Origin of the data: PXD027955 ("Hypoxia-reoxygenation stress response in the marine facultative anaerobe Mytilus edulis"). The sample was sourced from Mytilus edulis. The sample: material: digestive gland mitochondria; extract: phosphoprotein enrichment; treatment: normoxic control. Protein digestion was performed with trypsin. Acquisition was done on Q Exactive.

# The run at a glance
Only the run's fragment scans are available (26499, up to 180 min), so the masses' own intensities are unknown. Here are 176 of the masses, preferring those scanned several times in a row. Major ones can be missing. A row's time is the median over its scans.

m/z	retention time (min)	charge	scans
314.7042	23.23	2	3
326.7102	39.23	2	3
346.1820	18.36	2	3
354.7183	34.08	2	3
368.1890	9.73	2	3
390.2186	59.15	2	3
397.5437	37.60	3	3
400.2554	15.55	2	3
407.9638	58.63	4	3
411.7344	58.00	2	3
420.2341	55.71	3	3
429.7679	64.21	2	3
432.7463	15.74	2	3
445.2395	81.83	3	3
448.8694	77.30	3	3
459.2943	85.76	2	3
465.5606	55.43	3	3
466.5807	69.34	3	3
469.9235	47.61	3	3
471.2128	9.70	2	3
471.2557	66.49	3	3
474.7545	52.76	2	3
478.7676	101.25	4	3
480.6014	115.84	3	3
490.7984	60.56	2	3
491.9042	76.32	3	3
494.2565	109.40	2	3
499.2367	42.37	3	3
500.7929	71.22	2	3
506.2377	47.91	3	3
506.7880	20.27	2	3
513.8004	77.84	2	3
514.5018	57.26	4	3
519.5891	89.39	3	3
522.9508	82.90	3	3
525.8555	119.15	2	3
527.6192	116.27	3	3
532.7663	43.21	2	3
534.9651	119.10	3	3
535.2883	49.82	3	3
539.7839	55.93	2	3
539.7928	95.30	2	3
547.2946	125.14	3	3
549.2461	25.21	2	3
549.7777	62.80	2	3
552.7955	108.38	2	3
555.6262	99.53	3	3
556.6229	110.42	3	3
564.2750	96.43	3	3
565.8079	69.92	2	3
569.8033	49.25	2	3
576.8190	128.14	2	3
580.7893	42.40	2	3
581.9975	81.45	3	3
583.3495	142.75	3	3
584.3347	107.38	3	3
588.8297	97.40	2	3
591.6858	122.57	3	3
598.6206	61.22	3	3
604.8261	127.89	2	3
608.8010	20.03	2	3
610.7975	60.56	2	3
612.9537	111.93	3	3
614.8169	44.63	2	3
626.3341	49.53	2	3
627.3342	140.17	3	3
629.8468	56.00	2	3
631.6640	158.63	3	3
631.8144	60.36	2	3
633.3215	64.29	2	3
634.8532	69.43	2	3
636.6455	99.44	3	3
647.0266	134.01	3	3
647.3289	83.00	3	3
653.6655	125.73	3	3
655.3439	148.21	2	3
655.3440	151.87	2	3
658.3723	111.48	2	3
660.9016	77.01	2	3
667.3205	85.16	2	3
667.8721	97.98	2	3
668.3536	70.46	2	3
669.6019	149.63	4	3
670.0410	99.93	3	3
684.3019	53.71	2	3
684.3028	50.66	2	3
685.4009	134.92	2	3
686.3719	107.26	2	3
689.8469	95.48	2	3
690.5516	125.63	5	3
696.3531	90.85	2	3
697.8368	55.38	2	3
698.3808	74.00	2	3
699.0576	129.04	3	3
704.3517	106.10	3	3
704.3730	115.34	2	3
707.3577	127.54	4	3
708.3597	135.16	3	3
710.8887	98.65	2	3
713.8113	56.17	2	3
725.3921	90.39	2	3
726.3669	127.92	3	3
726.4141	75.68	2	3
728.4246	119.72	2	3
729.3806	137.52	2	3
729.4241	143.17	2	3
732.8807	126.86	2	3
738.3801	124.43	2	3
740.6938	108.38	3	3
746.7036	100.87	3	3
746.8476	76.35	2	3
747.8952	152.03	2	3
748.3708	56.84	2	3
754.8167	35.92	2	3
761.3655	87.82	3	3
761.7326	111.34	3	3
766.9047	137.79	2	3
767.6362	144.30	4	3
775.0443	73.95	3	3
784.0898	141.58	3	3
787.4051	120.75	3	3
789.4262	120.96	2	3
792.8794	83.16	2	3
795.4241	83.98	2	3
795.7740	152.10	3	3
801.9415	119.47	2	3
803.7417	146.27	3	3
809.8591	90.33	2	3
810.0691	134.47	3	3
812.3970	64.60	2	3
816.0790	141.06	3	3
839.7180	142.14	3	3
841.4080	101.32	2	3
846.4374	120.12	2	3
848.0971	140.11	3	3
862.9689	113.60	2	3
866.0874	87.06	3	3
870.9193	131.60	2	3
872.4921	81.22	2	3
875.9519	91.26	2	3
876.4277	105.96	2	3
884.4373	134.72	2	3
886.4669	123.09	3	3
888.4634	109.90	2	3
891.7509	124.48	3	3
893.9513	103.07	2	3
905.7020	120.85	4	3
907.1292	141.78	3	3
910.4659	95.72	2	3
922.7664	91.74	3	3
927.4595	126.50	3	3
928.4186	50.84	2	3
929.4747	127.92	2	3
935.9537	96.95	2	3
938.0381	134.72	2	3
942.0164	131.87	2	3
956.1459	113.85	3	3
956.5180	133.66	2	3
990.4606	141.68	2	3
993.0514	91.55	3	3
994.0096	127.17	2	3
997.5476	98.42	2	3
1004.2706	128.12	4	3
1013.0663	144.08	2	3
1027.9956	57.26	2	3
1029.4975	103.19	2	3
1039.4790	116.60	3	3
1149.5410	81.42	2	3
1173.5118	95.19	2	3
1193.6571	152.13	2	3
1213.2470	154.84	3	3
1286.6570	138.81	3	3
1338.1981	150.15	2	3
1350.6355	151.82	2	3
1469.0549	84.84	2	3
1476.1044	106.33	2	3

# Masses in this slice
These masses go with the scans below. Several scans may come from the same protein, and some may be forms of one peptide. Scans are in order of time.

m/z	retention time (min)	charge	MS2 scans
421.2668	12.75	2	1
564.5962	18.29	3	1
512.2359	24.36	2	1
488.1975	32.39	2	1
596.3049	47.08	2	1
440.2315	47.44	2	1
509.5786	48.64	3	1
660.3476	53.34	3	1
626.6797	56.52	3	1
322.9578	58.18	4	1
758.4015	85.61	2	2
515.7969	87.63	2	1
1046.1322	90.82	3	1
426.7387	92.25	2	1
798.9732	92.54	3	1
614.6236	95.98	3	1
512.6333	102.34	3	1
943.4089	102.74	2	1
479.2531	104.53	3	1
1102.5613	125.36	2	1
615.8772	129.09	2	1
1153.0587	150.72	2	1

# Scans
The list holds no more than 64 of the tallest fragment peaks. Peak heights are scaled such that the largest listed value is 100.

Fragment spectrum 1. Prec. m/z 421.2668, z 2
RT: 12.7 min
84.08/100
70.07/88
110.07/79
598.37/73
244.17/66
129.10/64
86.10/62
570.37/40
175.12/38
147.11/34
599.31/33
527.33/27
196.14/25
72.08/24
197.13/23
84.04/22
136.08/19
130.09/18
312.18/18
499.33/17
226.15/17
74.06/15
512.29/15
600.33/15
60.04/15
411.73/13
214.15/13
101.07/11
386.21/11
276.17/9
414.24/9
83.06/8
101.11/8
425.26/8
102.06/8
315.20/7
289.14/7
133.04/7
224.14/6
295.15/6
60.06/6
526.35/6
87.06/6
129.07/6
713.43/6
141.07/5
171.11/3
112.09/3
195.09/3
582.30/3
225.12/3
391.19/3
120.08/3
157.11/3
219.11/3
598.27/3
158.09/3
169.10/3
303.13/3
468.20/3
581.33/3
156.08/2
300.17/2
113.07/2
Annotation: 147.11 (y1), 244.17 (y2), 315.20 (y3), 414.24 (b4), 527.33 (b5), 598.37 (b6), 129.10 (y1-H2O), 130.09 (y1-NH3), 226.15 (y2-H2O), 499.33 (a5), 570.37 (a6), 60.04 (Imm-S), 70.07 (Imm-P), 72.08 (Imm-V), 84.08 (Imm-K-NH3), 86.10 (Imm-L/I), 101.11 (Imm-K), 112.09 (Imm-R-NH3)
What it could be:
1. RAVSIAPK - uncertain, 60%

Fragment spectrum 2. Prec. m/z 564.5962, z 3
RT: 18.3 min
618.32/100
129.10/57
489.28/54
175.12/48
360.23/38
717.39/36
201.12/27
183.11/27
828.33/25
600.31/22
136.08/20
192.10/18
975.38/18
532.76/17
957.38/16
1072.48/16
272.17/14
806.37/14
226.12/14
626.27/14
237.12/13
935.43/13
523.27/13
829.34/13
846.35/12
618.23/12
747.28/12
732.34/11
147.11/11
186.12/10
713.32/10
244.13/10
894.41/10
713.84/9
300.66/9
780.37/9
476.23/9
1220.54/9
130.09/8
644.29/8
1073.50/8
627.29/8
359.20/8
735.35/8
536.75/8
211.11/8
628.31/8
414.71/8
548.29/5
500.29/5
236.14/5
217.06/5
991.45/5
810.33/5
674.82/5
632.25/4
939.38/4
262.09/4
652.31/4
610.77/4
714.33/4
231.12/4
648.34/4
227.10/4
Annotation: 175.12 (y1), 360.23 (y3), 489.28 (y4), 618.32 (y5), 717.39 (y6), 359.20 (y6^2), 1220.54 (y11), 610.77 (y11^2), 674.82 (y12^2), 732.34 (y13^2), 644.29 (b6), 846.35 (b8), 975.38 (b9), 236.14 (y4-H2O^2), 600.31 (y5-H2O), 300.66 (y5-H2O^2), 414.71 (y7-H2O^2), 211.11 (b2-H2O), 626.27 (b6-H2O), 713.32 (b7-H2O), 828.33 (b8-H2O), 957.38 (b9-H2O), 201.12 (a2), 186.12 (internal-KG), 244.13 (internal-DK)
What it could be:
1. EVDKGDSDEVEEGKR - secure, 99%
Protein: MICU1 (MEDL_21600, A0A8S3RKA6)

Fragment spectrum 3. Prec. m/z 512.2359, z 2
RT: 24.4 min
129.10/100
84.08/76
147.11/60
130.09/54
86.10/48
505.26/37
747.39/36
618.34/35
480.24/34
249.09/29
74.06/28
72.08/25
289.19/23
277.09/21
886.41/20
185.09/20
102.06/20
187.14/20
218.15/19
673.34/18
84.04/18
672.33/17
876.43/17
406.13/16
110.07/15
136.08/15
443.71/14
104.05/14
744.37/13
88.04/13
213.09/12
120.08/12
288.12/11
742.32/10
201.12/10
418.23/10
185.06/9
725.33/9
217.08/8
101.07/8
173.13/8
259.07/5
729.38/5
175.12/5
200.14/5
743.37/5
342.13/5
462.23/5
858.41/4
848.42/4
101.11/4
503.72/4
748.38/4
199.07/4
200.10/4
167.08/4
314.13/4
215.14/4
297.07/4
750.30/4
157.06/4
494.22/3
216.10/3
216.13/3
Annotation: 147.11 (y1), 218.15 (y2), 289.19 (y3), 418.23 (y4), 505.26 (y5), 618.34 (y6), 747.39 (y7), 876.43 (y8), 277.09 (b2), 406.13 (b3), 129.10 (y1-H2O), 130.09 (y1-NH3), 200.14 (y2-H2O), 201.12 (y2-NH3), 729.38 (y7-H2O), 858.41 (y8-H2O), 213.09 (b2-CH4SO), 259.07 (b2-H2O), 342.13 (b3-CH4SO), 742.32 (b7-CH4SO), 249.09 (a2), 480.24 (parent-CH4SO^2), 503.72 (parent-NH3^2), 199.07 (internal-SE-H2O), 217.08 (internal-SE), 288.12 (internal-SEA), 84.04 (Imm-E-H2O), 84.08 (Imm-K-NH3), 86.10 (Imm-L/I), 101.11 (Imm-K), 102.06 (Imm-E), 104.05 (Imm-M)
What it could be:
1. M[Oxidation]EELSEAAK - secure, 99%
Protein: Eukaryotic translation initiation factor 5 (MEDL_11671, A0A8S3QMP5)

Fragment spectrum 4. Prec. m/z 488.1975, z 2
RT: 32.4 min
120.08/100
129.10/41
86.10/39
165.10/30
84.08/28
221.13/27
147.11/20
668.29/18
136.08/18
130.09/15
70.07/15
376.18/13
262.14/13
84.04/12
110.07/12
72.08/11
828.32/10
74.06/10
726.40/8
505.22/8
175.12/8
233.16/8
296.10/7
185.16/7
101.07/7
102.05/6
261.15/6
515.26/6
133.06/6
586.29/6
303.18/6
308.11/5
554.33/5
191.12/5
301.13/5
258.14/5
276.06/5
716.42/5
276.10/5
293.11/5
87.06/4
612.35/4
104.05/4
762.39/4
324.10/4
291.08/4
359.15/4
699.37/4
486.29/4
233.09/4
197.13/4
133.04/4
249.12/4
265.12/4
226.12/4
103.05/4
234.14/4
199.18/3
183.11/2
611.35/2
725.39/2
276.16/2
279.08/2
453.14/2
Annotation: 147.11 (y1), 262.14 (y2), 376.18 (y3), 505.22 (y4), 668.29 (y5), 828.32 (y6), 308.11 (b2), 129.10 (y1-H2O), 130.09 (y1-NH3), 359.15 (y3-NH3), 453.14 (internal-C[Carbamidomethyl]YE), 84.04 (Imm-E-H2O), 84.08 (Imm-K-NH3), 87.06 (Imm-N), 102.05 (Imm-E), 120.08 (Imm-F), 133.04 (Imm-C(cam)), 136.08 (Imm-Y)
What it could be:
1. FC[Carbamidomethyl]YENDK - secure, 99%
Protein: Eukaryotic translation initiation factor 5 (MEDL_11671, A0A8S3QMP5)

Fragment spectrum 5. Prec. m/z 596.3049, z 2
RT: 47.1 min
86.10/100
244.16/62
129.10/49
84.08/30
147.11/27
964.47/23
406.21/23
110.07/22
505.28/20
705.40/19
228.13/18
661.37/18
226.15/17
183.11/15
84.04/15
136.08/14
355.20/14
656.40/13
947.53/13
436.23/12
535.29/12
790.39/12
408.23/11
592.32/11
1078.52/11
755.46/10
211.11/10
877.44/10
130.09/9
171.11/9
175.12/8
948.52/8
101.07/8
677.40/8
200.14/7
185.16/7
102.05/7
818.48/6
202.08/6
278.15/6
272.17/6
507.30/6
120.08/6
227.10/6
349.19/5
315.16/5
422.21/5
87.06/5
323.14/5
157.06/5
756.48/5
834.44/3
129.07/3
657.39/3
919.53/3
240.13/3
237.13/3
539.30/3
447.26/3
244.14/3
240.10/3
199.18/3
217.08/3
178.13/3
Annotation: 147.11 (y1), 278.15 (y2), 349.19 (y3), 406.21 (y4), 505.28 (y5), 661.37 (y7), 877.44 (y9), 964.47 (y10), 1078.52 (y11), 228.13 (b2), 315.16 (b3), 129.10 (y1-H2O), 130.09 (y1-NH3), 211.11 (b2-NH3), 200.14 (a2), 84.04 (Imm-E-H2O), 84.08 (Imm-K-NH3), 86.10 (Imm-L/I), 87.06 (Imm-N), 102.05 (Imm-E)
What it could be:
1. INSSEGVVGAMK - secure, 99%
Protein: Eukaryotic translation initiation factor 5 (MEDL_11671, A0A8S3QMP5)

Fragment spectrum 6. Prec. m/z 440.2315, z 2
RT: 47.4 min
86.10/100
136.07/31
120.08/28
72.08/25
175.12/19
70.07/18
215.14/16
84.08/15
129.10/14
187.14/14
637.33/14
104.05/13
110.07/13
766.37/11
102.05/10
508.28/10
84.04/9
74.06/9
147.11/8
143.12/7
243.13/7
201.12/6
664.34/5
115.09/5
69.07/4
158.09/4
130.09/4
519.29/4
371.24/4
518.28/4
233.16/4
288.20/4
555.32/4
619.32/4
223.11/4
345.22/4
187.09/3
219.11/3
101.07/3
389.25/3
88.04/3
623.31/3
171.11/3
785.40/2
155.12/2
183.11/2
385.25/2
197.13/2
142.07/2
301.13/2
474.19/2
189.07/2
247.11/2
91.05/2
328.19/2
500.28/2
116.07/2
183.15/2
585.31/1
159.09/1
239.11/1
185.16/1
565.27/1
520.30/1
Annotation: 175.12 (y1), 288.20 (y2), 345.22 (y3), 508.28 (y4), 637.33 (y5), 766.37 (y6), 243.13 (b2), 158.09 (y1-NH3), 328.19 (y3-NH3), 619.32 (y5-H2O), 215.14 (a2), 143.12 (internal-GI-CO), 171.11 (internal-GI), 84.04 (Imm-E-H2O), 86.10 (Imm-L/I), 102.05 (Imm-E), 136.07 (Imm-Y)
What it could be:
1. IEEYGIR - secure, 98%
Protein: VWFD domain-containing protein (MEDL_28791, A0A8S3S1P3)

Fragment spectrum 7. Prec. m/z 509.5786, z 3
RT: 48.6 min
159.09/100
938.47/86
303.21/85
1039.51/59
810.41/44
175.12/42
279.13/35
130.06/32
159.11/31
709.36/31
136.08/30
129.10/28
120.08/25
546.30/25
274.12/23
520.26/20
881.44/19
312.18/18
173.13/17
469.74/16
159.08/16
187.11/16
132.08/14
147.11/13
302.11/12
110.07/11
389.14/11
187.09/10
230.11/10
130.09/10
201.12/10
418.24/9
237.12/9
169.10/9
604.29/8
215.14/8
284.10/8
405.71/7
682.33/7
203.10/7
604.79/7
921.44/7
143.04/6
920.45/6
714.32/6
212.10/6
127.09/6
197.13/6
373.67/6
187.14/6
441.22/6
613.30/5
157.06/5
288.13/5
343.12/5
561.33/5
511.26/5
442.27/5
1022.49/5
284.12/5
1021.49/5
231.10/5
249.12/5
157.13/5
Annotation: 175.12 (y1), 303.21 (y2), 418.24 (y3), 546.30 (y4), 709.36 (y5), 810.41 (y6), 405.71 (y6^2), 881.44 (y7), 441.22 (y7^2), 938.47 (y8), 469.74 (y8^2), 1039.51 (y9), 520.26 (y9^2), 613.30 (y10^2), 714.32 (y12^2), 187.11 (b2), 920.45 (y8-H2O), 921.44 (y8-NH3), 1021.49 (y9-H2O), 1022.49 (y9-NH3), 511.26 (y9-H2O^2), 604.29 (y10-H2O^2), 604.79 (y10-NH3^2), 169.10 (b2-H2O), 284.12 (b3-H2O), 159.11 (a2), 159.08 (internal-TG), 212.10 (internal-TGA-H2O), 230.11 (internal-TGA), 288.13 (internal-WT), 389.14 (internal-SDW), 136.08 (Imm-Y), 159.09 (Imm-W)
What it could be:
1. VSDWTGATYQDKR - secure, 99%
Protein: Eukaryotic translation initiation factor 3 subunit D (MEDL_13177, A0A8S3QU21)

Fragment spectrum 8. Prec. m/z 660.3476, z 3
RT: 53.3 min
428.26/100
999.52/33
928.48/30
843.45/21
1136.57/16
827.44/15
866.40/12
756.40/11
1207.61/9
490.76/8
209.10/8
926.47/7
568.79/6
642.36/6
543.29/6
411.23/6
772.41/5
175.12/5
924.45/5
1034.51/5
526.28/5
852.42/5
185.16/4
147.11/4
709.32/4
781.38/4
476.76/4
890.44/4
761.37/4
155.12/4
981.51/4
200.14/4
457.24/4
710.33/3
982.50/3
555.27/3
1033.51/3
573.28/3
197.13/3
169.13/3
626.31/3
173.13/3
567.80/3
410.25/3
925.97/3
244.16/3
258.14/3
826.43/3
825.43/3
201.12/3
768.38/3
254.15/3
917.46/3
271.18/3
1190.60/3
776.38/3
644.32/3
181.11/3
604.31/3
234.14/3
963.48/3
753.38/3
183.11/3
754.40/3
Annotation: 175.12 (y1), 428.26 (y4), 543.29 (y5), 642.36 (y6), 756.40 (y7), 827.44 (y8), 928.48 (y9), 999.52 (y10), 1136.57 (y11), 568.79 (y11^2), 1207.61 (y12), 604.31 (y12^2), 890.44 (y18^2), 925.97 (y19^2), 200.14 (b2), 271.18 (b3), 457.24 (b5), 772.41 (b8), 843.45 (b9), 490.76 (b10^2), 526.28 (b11^2), 410.25 (y4-H2O), 411.23 (y4-NH3), 981.51 (y10-H2O), 982.50 (y10-NH3), 753.38 (y15-NH3^2), 917.46 (y19-NH3^2), 183.11 (b2-NH3), 254.15 (b3-NH3), 754.40 (b8-H2O), 826.43 (b9-NH3), 963.48 (b10-NH3), 1034.51 (b11-NH3), 567.80 (b12-H2O^2), 169.13 (internal-PV-CO), 181.11 (internal-AH-CO), 197.13 (internal-PV), 209.10 (internal-AH)
What it could be:
1. KAAADTTLAHATANVDPVGR - secure, 99%
Protein: Guanine nucleotide-binding protein subunit beta (MEDL_43273, A0A8S3TNI9)

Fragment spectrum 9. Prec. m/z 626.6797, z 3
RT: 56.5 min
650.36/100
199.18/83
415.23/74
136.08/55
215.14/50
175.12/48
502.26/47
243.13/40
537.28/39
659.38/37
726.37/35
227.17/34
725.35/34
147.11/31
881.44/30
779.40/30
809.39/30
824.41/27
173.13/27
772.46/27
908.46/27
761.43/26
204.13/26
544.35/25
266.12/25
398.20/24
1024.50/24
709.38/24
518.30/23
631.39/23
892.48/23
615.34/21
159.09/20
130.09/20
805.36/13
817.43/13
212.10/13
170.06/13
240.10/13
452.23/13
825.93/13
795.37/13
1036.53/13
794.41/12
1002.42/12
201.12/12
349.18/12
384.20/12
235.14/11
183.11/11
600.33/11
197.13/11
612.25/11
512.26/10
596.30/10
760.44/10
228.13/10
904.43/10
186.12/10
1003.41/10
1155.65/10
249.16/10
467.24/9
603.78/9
Annotation: 147.11 (y1), 204.13 (y2), 415.23 (y4), 502.26 (y5), 615.34 (y6), 825.93 (y15^2), 227.17 (b2), 130.09 (y1-NH3), 186.12 (y2-H2O), 398.20 (y4-NH3), 726.37 (y7-NH3), 199.18 (a2)
What it could be:
1. LILTSHQQNVQLSPNGK at M+1 - probable, 85%
Protein: VWFD domain-containing protein (MEDL_28791, A0A8S3S1P3)

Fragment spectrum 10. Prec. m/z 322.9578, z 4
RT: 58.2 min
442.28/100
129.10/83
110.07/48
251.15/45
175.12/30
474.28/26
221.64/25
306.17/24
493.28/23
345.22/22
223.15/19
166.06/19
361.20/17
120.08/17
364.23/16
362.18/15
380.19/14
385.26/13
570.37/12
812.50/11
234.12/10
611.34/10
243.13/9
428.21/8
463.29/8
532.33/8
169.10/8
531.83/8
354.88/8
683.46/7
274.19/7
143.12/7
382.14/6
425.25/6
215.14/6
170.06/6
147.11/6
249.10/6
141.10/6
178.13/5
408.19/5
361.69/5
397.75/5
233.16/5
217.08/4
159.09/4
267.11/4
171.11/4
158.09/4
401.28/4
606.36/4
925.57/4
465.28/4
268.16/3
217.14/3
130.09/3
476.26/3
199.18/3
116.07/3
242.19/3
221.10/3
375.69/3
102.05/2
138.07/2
Annotation: 175.12 (y1), 274.19 (y2), 345.22 (y3), 442.28 (y4), 221.64 (y4^2), 570.37 (y5), 683.46 (y6), 812.50 (y7), 925.57 (y8), 463.29 (y8^2), 531.83 (y9^2), 354.88 (y9^3), 364.23 (b3), 606.36 (b5), 158.09 (y1-NH3), 425.25 (y4-NH3), 397.75 (y7-H2O^2), 199.18 (a2), 141.10 (internal-PA-CO), 143.12 (internal-AV-CO), 169.10 (internal-PA), 171.11 (internal-AV), 215.14 (internal-LE-CO), 223.15 (internal-IH-CO), 242.19 (internal-IK), 243.13 (internal-LE), 251.15 (internal-IH), 268.16 (internal-PAV), 362.18 (internal-HLE-H2O), 380.19 (internal-HLE), 493.28 (internal-IHLE), 102.05 (Imm-E), 110.07 (Imm-H), 532.33 (y9^2+i)
What it could be:
1. LIHLEIKPAVR - secure, 99%
Protein: mitogen-activated protein kinase kinase (MEDL_66956, A0A8S3VCR2)

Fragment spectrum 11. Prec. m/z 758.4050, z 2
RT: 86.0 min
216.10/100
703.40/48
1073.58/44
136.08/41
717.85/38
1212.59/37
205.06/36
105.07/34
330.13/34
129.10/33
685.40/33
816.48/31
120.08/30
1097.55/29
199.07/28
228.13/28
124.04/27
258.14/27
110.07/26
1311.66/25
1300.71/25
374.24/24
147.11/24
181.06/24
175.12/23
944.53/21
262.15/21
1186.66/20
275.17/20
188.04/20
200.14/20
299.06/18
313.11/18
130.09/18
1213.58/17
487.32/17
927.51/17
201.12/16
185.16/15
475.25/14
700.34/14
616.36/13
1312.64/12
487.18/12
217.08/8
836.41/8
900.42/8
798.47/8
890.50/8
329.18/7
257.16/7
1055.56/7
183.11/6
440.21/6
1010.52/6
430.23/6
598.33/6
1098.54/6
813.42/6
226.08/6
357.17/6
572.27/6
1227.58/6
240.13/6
Annotation: 147.11 (y1), 816.48 (y7), 944.53 (y8), 1073.58 (y9), 1300.71 (y11), 216.10 (b2), 329.18 (b3), 572.27 (b5), 129.10 (y1-H2O), 130.09 (y1-NH3), 927.51 (y8-NH3), 1055.56 (y9-H2O), 199.07 (b2-NH3), 110.07 (Imm-H), 136.08 (Imm-Y)
What it could be:
1. TNINEQHGYALKK - favoured, 75%
Protein: C2H2-type domain-containing protein (MEDL_30941, A0A8S3SA16), if the peptide is right

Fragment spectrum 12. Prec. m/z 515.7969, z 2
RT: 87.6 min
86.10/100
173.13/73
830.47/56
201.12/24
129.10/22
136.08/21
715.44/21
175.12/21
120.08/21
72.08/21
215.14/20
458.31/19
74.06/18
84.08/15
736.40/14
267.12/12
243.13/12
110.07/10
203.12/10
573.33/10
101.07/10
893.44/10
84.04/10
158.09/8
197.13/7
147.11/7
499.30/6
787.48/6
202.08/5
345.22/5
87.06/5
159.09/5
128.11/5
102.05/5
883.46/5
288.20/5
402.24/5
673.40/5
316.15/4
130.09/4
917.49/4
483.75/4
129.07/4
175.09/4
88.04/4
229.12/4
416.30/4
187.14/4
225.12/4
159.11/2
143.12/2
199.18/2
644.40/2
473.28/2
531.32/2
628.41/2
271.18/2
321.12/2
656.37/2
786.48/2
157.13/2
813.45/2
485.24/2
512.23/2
Annotation: 175.12 (y1), 288.20 (y2), 402.24 (y3), 628.41 (y5), 715.44 (y6), 830.47 (y7), 201.12 (b2), 316.15 (b3), 158.09 (y1-NH3), 271.18 (y2-NH3), 74.06 (a1), 173.13 (a2), 72.08 (Imm-V), 86.10 (Imm-L/I), 87.06 (Imm-N), 88.04 (Imm-D)
What it could be:
1. TVDSLLNLR - secure, 99%
Protein: VWFD domain-containing protein (MEDL_28791, A0A8S3S1P3)
Apparently also in the isolation window: M[Oxidation]FYDLGIR [z=2] - 345.22 (y3), 458.31 (y4), 573.33 (y5), 736.40 (y6), 883.46 (y7)

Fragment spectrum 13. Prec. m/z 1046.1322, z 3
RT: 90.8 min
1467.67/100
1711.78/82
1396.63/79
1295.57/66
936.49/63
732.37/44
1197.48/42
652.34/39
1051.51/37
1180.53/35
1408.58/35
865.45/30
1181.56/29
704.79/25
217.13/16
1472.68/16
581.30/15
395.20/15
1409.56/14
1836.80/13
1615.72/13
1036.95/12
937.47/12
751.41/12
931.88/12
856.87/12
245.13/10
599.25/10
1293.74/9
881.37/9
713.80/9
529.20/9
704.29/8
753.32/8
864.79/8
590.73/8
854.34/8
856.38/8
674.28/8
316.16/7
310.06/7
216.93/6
Annotation: 395.20 (y3), 581.30 (y5), 652.34 (y6), 751.41 (y7), 865.45 (y8), 936.49 (y9), 1051.51 (y10), 1180.53 (y11), 1295.57 (y12), 1396.63 (y13), 1467.67 (y14), 1711.78 (y16), 856.38 (y16^2), 1197.48 (b10-NH3), 599.25 (b10-NH3^2), 1408.58 (b12-NH3), 704.29 (b12-H2O^2), 704.79 (b12-NH3^2), 753.32 (b13-NH3^2), 217.13 (internal-PF-CO), 245.13 (internal-PF), 316.16 (internal-PFA), 529.20 (internal-HEFD)
What it could be:
1. QGEEKHEFDNPNPFATDEDANVASVGYR - probable, 90%
Protein: a variant or close relative of Eukaryotic translation initiation factor 3 subunit D (MEDL_13177, A0A8S3QU21)

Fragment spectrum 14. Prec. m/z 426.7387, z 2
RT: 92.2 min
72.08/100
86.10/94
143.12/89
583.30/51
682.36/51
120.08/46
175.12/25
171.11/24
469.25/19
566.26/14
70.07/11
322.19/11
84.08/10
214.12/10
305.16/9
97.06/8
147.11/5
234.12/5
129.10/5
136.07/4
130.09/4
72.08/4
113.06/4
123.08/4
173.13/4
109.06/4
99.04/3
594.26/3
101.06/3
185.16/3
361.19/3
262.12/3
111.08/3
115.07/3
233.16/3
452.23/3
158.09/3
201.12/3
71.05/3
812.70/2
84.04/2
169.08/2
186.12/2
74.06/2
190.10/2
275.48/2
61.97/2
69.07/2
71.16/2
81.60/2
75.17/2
Annotation: 175.12 (y1), 322.19 (y2), 469.25 (y3), 583.30 (y4), 682.36 (y5), 171.11 (b2), 158.09 (y1-NH3), 305.16 (y2-NH3), 452.23 (y3-NH3), 566.26 (y4-NH3), 143.12 (a2), 186.12 (internal-VN-CO), 214.12 (internal-VN), 234.12 (internal-NF-CO), 262.12 (internal-NF), 361.19 (internal-VNF), 72.08 (Imm-V), 86.10 (Imm-L/I), 120.08 (Imm-F)
What it could be:
1. GLVNFFR - secure, 99%
Protein: CSAD (MEDL_24586, A0A8S3RQ79)

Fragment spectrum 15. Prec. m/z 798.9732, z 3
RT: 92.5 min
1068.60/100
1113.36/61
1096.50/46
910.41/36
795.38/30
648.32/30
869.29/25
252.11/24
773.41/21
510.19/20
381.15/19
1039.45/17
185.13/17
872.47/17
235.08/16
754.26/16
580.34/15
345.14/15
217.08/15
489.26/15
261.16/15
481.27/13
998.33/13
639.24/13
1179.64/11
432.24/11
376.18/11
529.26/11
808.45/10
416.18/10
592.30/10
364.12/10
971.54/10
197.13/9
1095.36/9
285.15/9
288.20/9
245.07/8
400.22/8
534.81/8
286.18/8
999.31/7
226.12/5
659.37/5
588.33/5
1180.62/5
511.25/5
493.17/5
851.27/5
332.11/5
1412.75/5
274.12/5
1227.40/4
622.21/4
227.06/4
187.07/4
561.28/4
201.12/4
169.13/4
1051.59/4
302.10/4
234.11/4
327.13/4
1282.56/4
Annotation: 432.24 (y4), 561.28 (y5), 648.32 (y6), 795.38 (y7), 910.41 (y8), 1039.45 (y9), 1282.56 (y11), 252.11 (b2), 381.15 (b3), 510.19 (b4), 639.24 (b5), 754.26 (b6), 869.29 (b7), 998.33 (b8), 1113.36 (b9), 235.08 (b2-NH3), 364.12 (b3-NH3), 493.17 (b4-NH3), 622.21 (b5-NH3), 851.27 (b7-H2O), 187.07 (internal-GE), 217.08 (internal-SE), 227.06 (internal-ED-H2O), 245.07 (internal-ED), 302.10 (internal-GED), 332.11 (internal-SED)
What it could be:
1. NHEEEDDEDWGEDFSEDAVK - secure, 99%
Protein: Eukaryotic translation initiation factor 5 (MEDL_11671, A0A8S3QMP5)

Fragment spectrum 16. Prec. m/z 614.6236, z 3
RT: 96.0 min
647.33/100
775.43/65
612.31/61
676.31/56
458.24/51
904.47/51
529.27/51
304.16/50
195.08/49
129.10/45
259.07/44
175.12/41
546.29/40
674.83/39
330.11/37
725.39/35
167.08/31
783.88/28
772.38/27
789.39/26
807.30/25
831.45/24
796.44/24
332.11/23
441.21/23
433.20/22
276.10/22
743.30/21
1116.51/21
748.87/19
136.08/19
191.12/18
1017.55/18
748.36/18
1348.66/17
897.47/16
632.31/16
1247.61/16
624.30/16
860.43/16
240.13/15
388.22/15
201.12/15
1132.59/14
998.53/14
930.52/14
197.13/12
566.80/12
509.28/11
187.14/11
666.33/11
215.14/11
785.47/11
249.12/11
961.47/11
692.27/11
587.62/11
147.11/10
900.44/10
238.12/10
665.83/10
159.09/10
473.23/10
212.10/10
Annotation: 175.12 (y1), 304.16 (y2), 433.20 (y3), 546.29 (y4), 647.33 (y5), 775.43 (y6), 388.22 (y6^2), 904.47 (y7), 1017.55 (y8), 509.28 (y8^2), 1132.59 (y9), 566.80 (y9^2), 1247.61 (y10), 624.30 (y10^2), 1348.66 (y11), 674.83 (y11^2), 748.36 (y12^2), 783.88 (y13^2), 276.10 (b2), 665.83 (y11-H2O^2), 212.10 (b2-CH4SO), 259.07 (b2-NH3), 330.11 (b3-NH3), 692.27 (b6-H2O), 807.30 (b7-H2O), 187.14 (internal-TI-CO), 197.13 (internal-TI-H2O), 215.14 (internal-TI), 249.12 (internal-FT), 332.11 (internal-TDD), 666.33 (y11-H2O^2+i), 748.87 (y12^2+i)
What it could be:
1. QM[Oxidation]AFTDDLEKTIEER - secure, 99%
Protein: Eukaryotic translation initiation factor 5 (MEDL_11671, A0A8S3QMP5)
Apparently also in the isolation window: AGM[Oxidation]LSGVFTTAIM[Oxidation]APGER [z=3] - 458.24 (y4), 529.27 (y5), 632.31 (b7), 676.31 (y6), 789.39 (y7), 860.43 (y8), 961.47 (y9)

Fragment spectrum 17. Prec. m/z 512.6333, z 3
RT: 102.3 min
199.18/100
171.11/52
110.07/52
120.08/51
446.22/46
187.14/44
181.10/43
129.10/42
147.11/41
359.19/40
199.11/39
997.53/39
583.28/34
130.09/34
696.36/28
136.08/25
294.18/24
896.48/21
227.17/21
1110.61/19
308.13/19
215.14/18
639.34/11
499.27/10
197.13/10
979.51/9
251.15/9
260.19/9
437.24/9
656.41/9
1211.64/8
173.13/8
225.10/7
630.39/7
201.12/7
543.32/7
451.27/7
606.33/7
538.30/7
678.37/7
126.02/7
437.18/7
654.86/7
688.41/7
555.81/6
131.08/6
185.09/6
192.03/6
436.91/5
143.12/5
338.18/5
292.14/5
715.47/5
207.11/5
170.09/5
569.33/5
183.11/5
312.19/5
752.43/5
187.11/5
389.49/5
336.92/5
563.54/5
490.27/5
Annotation: none
What it could be: no reliable match

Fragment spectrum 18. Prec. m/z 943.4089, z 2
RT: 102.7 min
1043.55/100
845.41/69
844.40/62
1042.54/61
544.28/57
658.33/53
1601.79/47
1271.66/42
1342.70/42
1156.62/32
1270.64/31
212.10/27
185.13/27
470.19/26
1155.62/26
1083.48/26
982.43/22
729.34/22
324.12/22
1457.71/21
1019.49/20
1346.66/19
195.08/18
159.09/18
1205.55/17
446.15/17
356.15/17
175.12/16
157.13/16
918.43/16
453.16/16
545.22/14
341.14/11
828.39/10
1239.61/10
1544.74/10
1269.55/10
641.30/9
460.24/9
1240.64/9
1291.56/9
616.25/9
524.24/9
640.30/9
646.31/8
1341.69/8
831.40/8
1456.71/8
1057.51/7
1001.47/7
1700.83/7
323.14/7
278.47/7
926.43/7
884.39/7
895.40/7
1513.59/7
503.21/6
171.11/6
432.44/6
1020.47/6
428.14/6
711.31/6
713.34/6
Annotation: none
What it could be: no peptide assigned
Part of the spectrum fits: IAVGSDADIVVWNPNASR [z=2] - 175.12 (y1), 185.13 (b2), 544.28 (y5), 658.33 (y6), 729.34 (b8), 844.40 (y7), 1042.54 (y9), 1155.62 (y10), 1341.69 (y12), 1456.71 (y13)

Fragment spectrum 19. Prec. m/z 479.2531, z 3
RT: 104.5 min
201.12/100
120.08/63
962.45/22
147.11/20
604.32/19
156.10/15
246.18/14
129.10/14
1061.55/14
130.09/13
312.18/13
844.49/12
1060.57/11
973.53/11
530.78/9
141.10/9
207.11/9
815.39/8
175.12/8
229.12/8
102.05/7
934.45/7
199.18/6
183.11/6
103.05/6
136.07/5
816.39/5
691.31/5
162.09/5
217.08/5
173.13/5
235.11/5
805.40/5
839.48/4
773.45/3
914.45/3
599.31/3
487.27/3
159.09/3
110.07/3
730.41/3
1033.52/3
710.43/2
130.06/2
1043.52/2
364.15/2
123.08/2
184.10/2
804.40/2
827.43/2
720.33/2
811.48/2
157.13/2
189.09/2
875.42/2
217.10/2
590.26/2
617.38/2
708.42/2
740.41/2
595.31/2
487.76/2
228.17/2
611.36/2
Annotation: 147.11 (y1), 246.18 (y2), 773.45 (y6), 844.49 (y7), 973.53 (y8), 487.27 (y8^2), 1060.57 (y9), 530.78 (y9^2), 604.32 (y10^2), 229.12 (b2), 129.10 (y1-H2O), 130.09 (y1-NH3), 228.17 (y2-H2O), 595.31 (y10-H2O^2), 1043.52 (b9-H2O), 201.12 (a2), 189.09 (internal-SE-CO), 207.11 (internal-FS-CO), 217.08 (internal-SE), 217.10 (internal-FS-H2O), 235.11 (internal-FS), 364.15 (internal-FSE), 102.05 (Imm-E), 120.08 (Imm-F)
What it could be:
1. DIFSEAERLEVK - secure, 99%
Protein: Eukaryotic translation initiation factor 5 (MEDL_11671, A0A8S3QMP5)

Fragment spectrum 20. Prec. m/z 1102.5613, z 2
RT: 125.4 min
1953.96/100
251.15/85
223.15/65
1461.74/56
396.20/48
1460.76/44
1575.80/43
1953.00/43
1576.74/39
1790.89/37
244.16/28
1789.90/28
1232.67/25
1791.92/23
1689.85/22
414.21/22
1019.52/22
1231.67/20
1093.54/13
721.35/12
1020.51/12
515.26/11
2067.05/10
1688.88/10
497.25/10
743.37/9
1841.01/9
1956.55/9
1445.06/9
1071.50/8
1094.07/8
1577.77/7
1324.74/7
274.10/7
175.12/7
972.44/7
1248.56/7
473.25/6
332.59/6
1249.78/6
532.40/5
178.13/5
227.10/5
Annotation: none
What it could be: unidentified

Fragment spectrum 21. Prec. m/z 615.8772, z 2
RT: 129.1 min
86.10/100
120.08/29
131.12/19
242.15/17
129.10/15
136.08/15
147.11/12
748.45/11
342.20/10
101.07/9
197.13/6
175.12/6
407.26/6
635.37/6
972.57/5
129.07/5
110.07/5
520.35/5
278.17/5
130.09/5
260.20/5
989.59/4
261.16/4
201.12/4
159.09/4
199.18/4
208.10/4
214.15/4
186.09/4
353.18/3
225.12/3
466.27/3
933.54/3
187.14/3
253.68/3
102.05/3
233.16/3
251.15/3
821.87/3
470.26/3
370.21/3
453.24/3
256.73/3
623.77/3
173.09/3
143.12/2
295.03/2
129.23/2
Annotation: 147.11 (y1), 260.20 (y2), 407.26 (y3), 520.35 (y4), 635.37 (y5), 748.45 (y6), 989.59 (y8), 242.15 (b2), 370.21 (b3), 129.10 (y1-H2O), 130.09 (y1-NH3), 972.57 (y8-NH3), 225.12 (b2-NH3), 353.18 (b3-NH3), 466.27 (b4-NH3), 214.15 (a2), 233.16 (internal-IF-CO), 261.16 (internal-IF), 342.20 (internal-LLD), 470.26 (internal-QLLD), 86.10 (Imm-L/I), 101.07 (Imm-Q), 120.08 (Imm-F)
What it could be:
1. LQQLLDIFIK - secure, 99%
Protein: Eukaryotic translation initiation factor 5 (MEDL_11671, A0A8S3QMP5)

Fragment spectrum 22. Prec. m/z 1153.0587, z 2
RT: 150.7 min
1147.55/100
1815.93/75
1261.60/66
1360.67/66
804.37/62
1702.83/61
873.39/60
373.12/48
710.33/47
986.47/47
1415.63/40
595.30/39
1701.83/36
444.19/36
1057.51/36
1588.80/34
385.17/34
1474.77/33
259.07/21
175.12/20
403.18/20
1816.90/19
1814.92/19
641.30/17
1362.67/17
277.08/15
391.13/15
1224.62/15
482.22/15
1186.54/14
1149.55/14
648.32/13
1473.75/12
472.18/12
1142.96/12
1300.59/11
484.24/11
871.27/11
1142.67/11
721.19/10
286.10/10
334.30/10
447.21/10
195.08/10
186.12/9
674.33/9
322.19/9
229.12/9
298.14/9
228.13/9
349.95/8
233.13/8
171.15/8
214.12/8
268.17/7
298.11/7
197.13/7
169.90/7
Annotation: 175.12 (y1), 641.30 (y5), 804.37 (y6), 1147.55 (y9), 1261.60 (y10), 1360.67 (y11), 1473.75 (y12), 1701.83 (y14), 1814.92 (y15), 277.08 (b2), 391.13 (b3), 259.07 (b2-H2O), 373.12 (b3-H2O), 472.18 (b4-H2O), 1702.83 (b15-H2O), 186.12 (internal-NV-CO), 214.12 (internal-NV), 228.13 (internal-IN), 1815.93 (y15+i)
What it could be:
1. EM[Oxidation]NVINNIVNPFVYGFFDR at M+1 - secure, 98%
Protein: CCKAR (MEDL_63944, A0A8S3VFB1)

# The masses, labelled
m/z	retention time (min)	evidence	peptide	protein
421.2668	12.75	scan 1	RAVSIAPK (uncertain)	-
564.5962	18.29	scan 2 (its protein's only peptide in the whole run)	EVDKGDSDEVEEGKR	MICU1 (A0A8S3RKA6) (rests on one peptide)
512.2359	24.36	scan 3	M[Oxidation]EELSEAAK	Eukaryotic translation initiation factor 5 (A0A8S3QMP5)
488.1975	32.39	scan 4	FC[Carbamidomethyl]YENDK	Eukaryotic translation initiation factor 5 (A0A8S3QMP5)
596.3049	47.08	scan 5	INSSEGVVGAMK	Eukaryotic translation initiation factor 5 (A0A8S3QMP5)
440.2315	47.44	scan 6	IEEYGIR	VWFD domain-containing protein (A0A8S3S1P3)
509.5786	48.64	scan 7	VSDWTGATYQDKR	Eukaryotic translation initiation factor 3 subunit D (A0A8S3QU21)
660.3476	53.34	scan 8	KAAADTTLAHATANVDPVGR	Guanine nucleotide-binding protein subunit beta (A0A8S3TNI9)
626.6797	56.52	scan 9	LILTSHQQNVQLSPNGK at M+1	VWFD domain-containing protein (A0A8S3S1P3)
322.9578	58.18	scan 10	LIHLEIKPAVR	mitogen-activated protein kinase kinase (A0A8S3VCR2)
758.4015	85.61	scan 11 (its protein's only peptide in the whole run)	TNINEQHGYALKK (uncertain)	C2H2-type domain-containing protein (A0A8S3SA16), if the peptide is right (rests on one peptide)
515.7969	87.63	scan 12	TVDSLLNLR	VWFD domain-containing protein (A0A8S3S1P3)
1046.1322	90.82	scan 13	QGEEKHEFDNPNPFATDEDANVASVGYR	a variant or close relative of Eukaryotic translation initiation factor 3 subunit D (A0A8S3QU21)
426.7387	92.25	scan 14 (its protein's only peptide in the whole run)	GLVNFFR	CSAD (A0A8S3RQ79) (rests on one peptide)
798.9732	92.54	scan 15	NHEEEDDEDWGEDFSEDAVK	Eukaryotic translation initiation factor 5 (A0A8S3QMP5)
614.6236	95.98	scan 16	QM[Oxidation]AFTDDLEKTIEER	Eukaryotic translation initiation factor 5 (A0A8S3QMP5)
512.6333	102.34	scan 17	no label	-
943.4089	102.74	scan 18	no label	-
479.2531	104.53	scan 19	DIFSEAERLEVK	Eukaryotic translation initiation factor 5 (A0A8S3QMP5)
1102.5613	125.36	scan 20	no label	-
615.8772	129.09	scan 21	LQQLLDIFIK	Eukaryotic translation initiation factor 5 (A0A8S3QMP5)
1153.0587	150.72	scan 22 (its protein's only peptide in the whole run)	EM[Oxidation]NVINNIVNPFVYGFFDR at M+1	CCKAR (A0A8S3VFB1) (rests on one peptide)

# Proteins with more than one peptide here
- Scans 3, 4, 5, 15, 16, 19 and 21: 7 peptides of Eukaryotic translation initiation factor 5 (MEDL_11671, A0A8S3QMP5). These scans cover residues 89-98, 208-227, 230-253, 265-288 and 318-324 of its 440 residues.
- Scans 6, 9 and 12: 3 peptides of VWFD domain-containing protein (MEDL_28791, A0A8S3S1P3). These scans cover residues 389-397, 426-432 and 777-793 of its 888 residues.
- Scans 7 and 13: 2 peptides of Eukaryotic translation initiation factor 3 subunit D (MEDL_13177, A0A8S3QU21) or of its close relatives.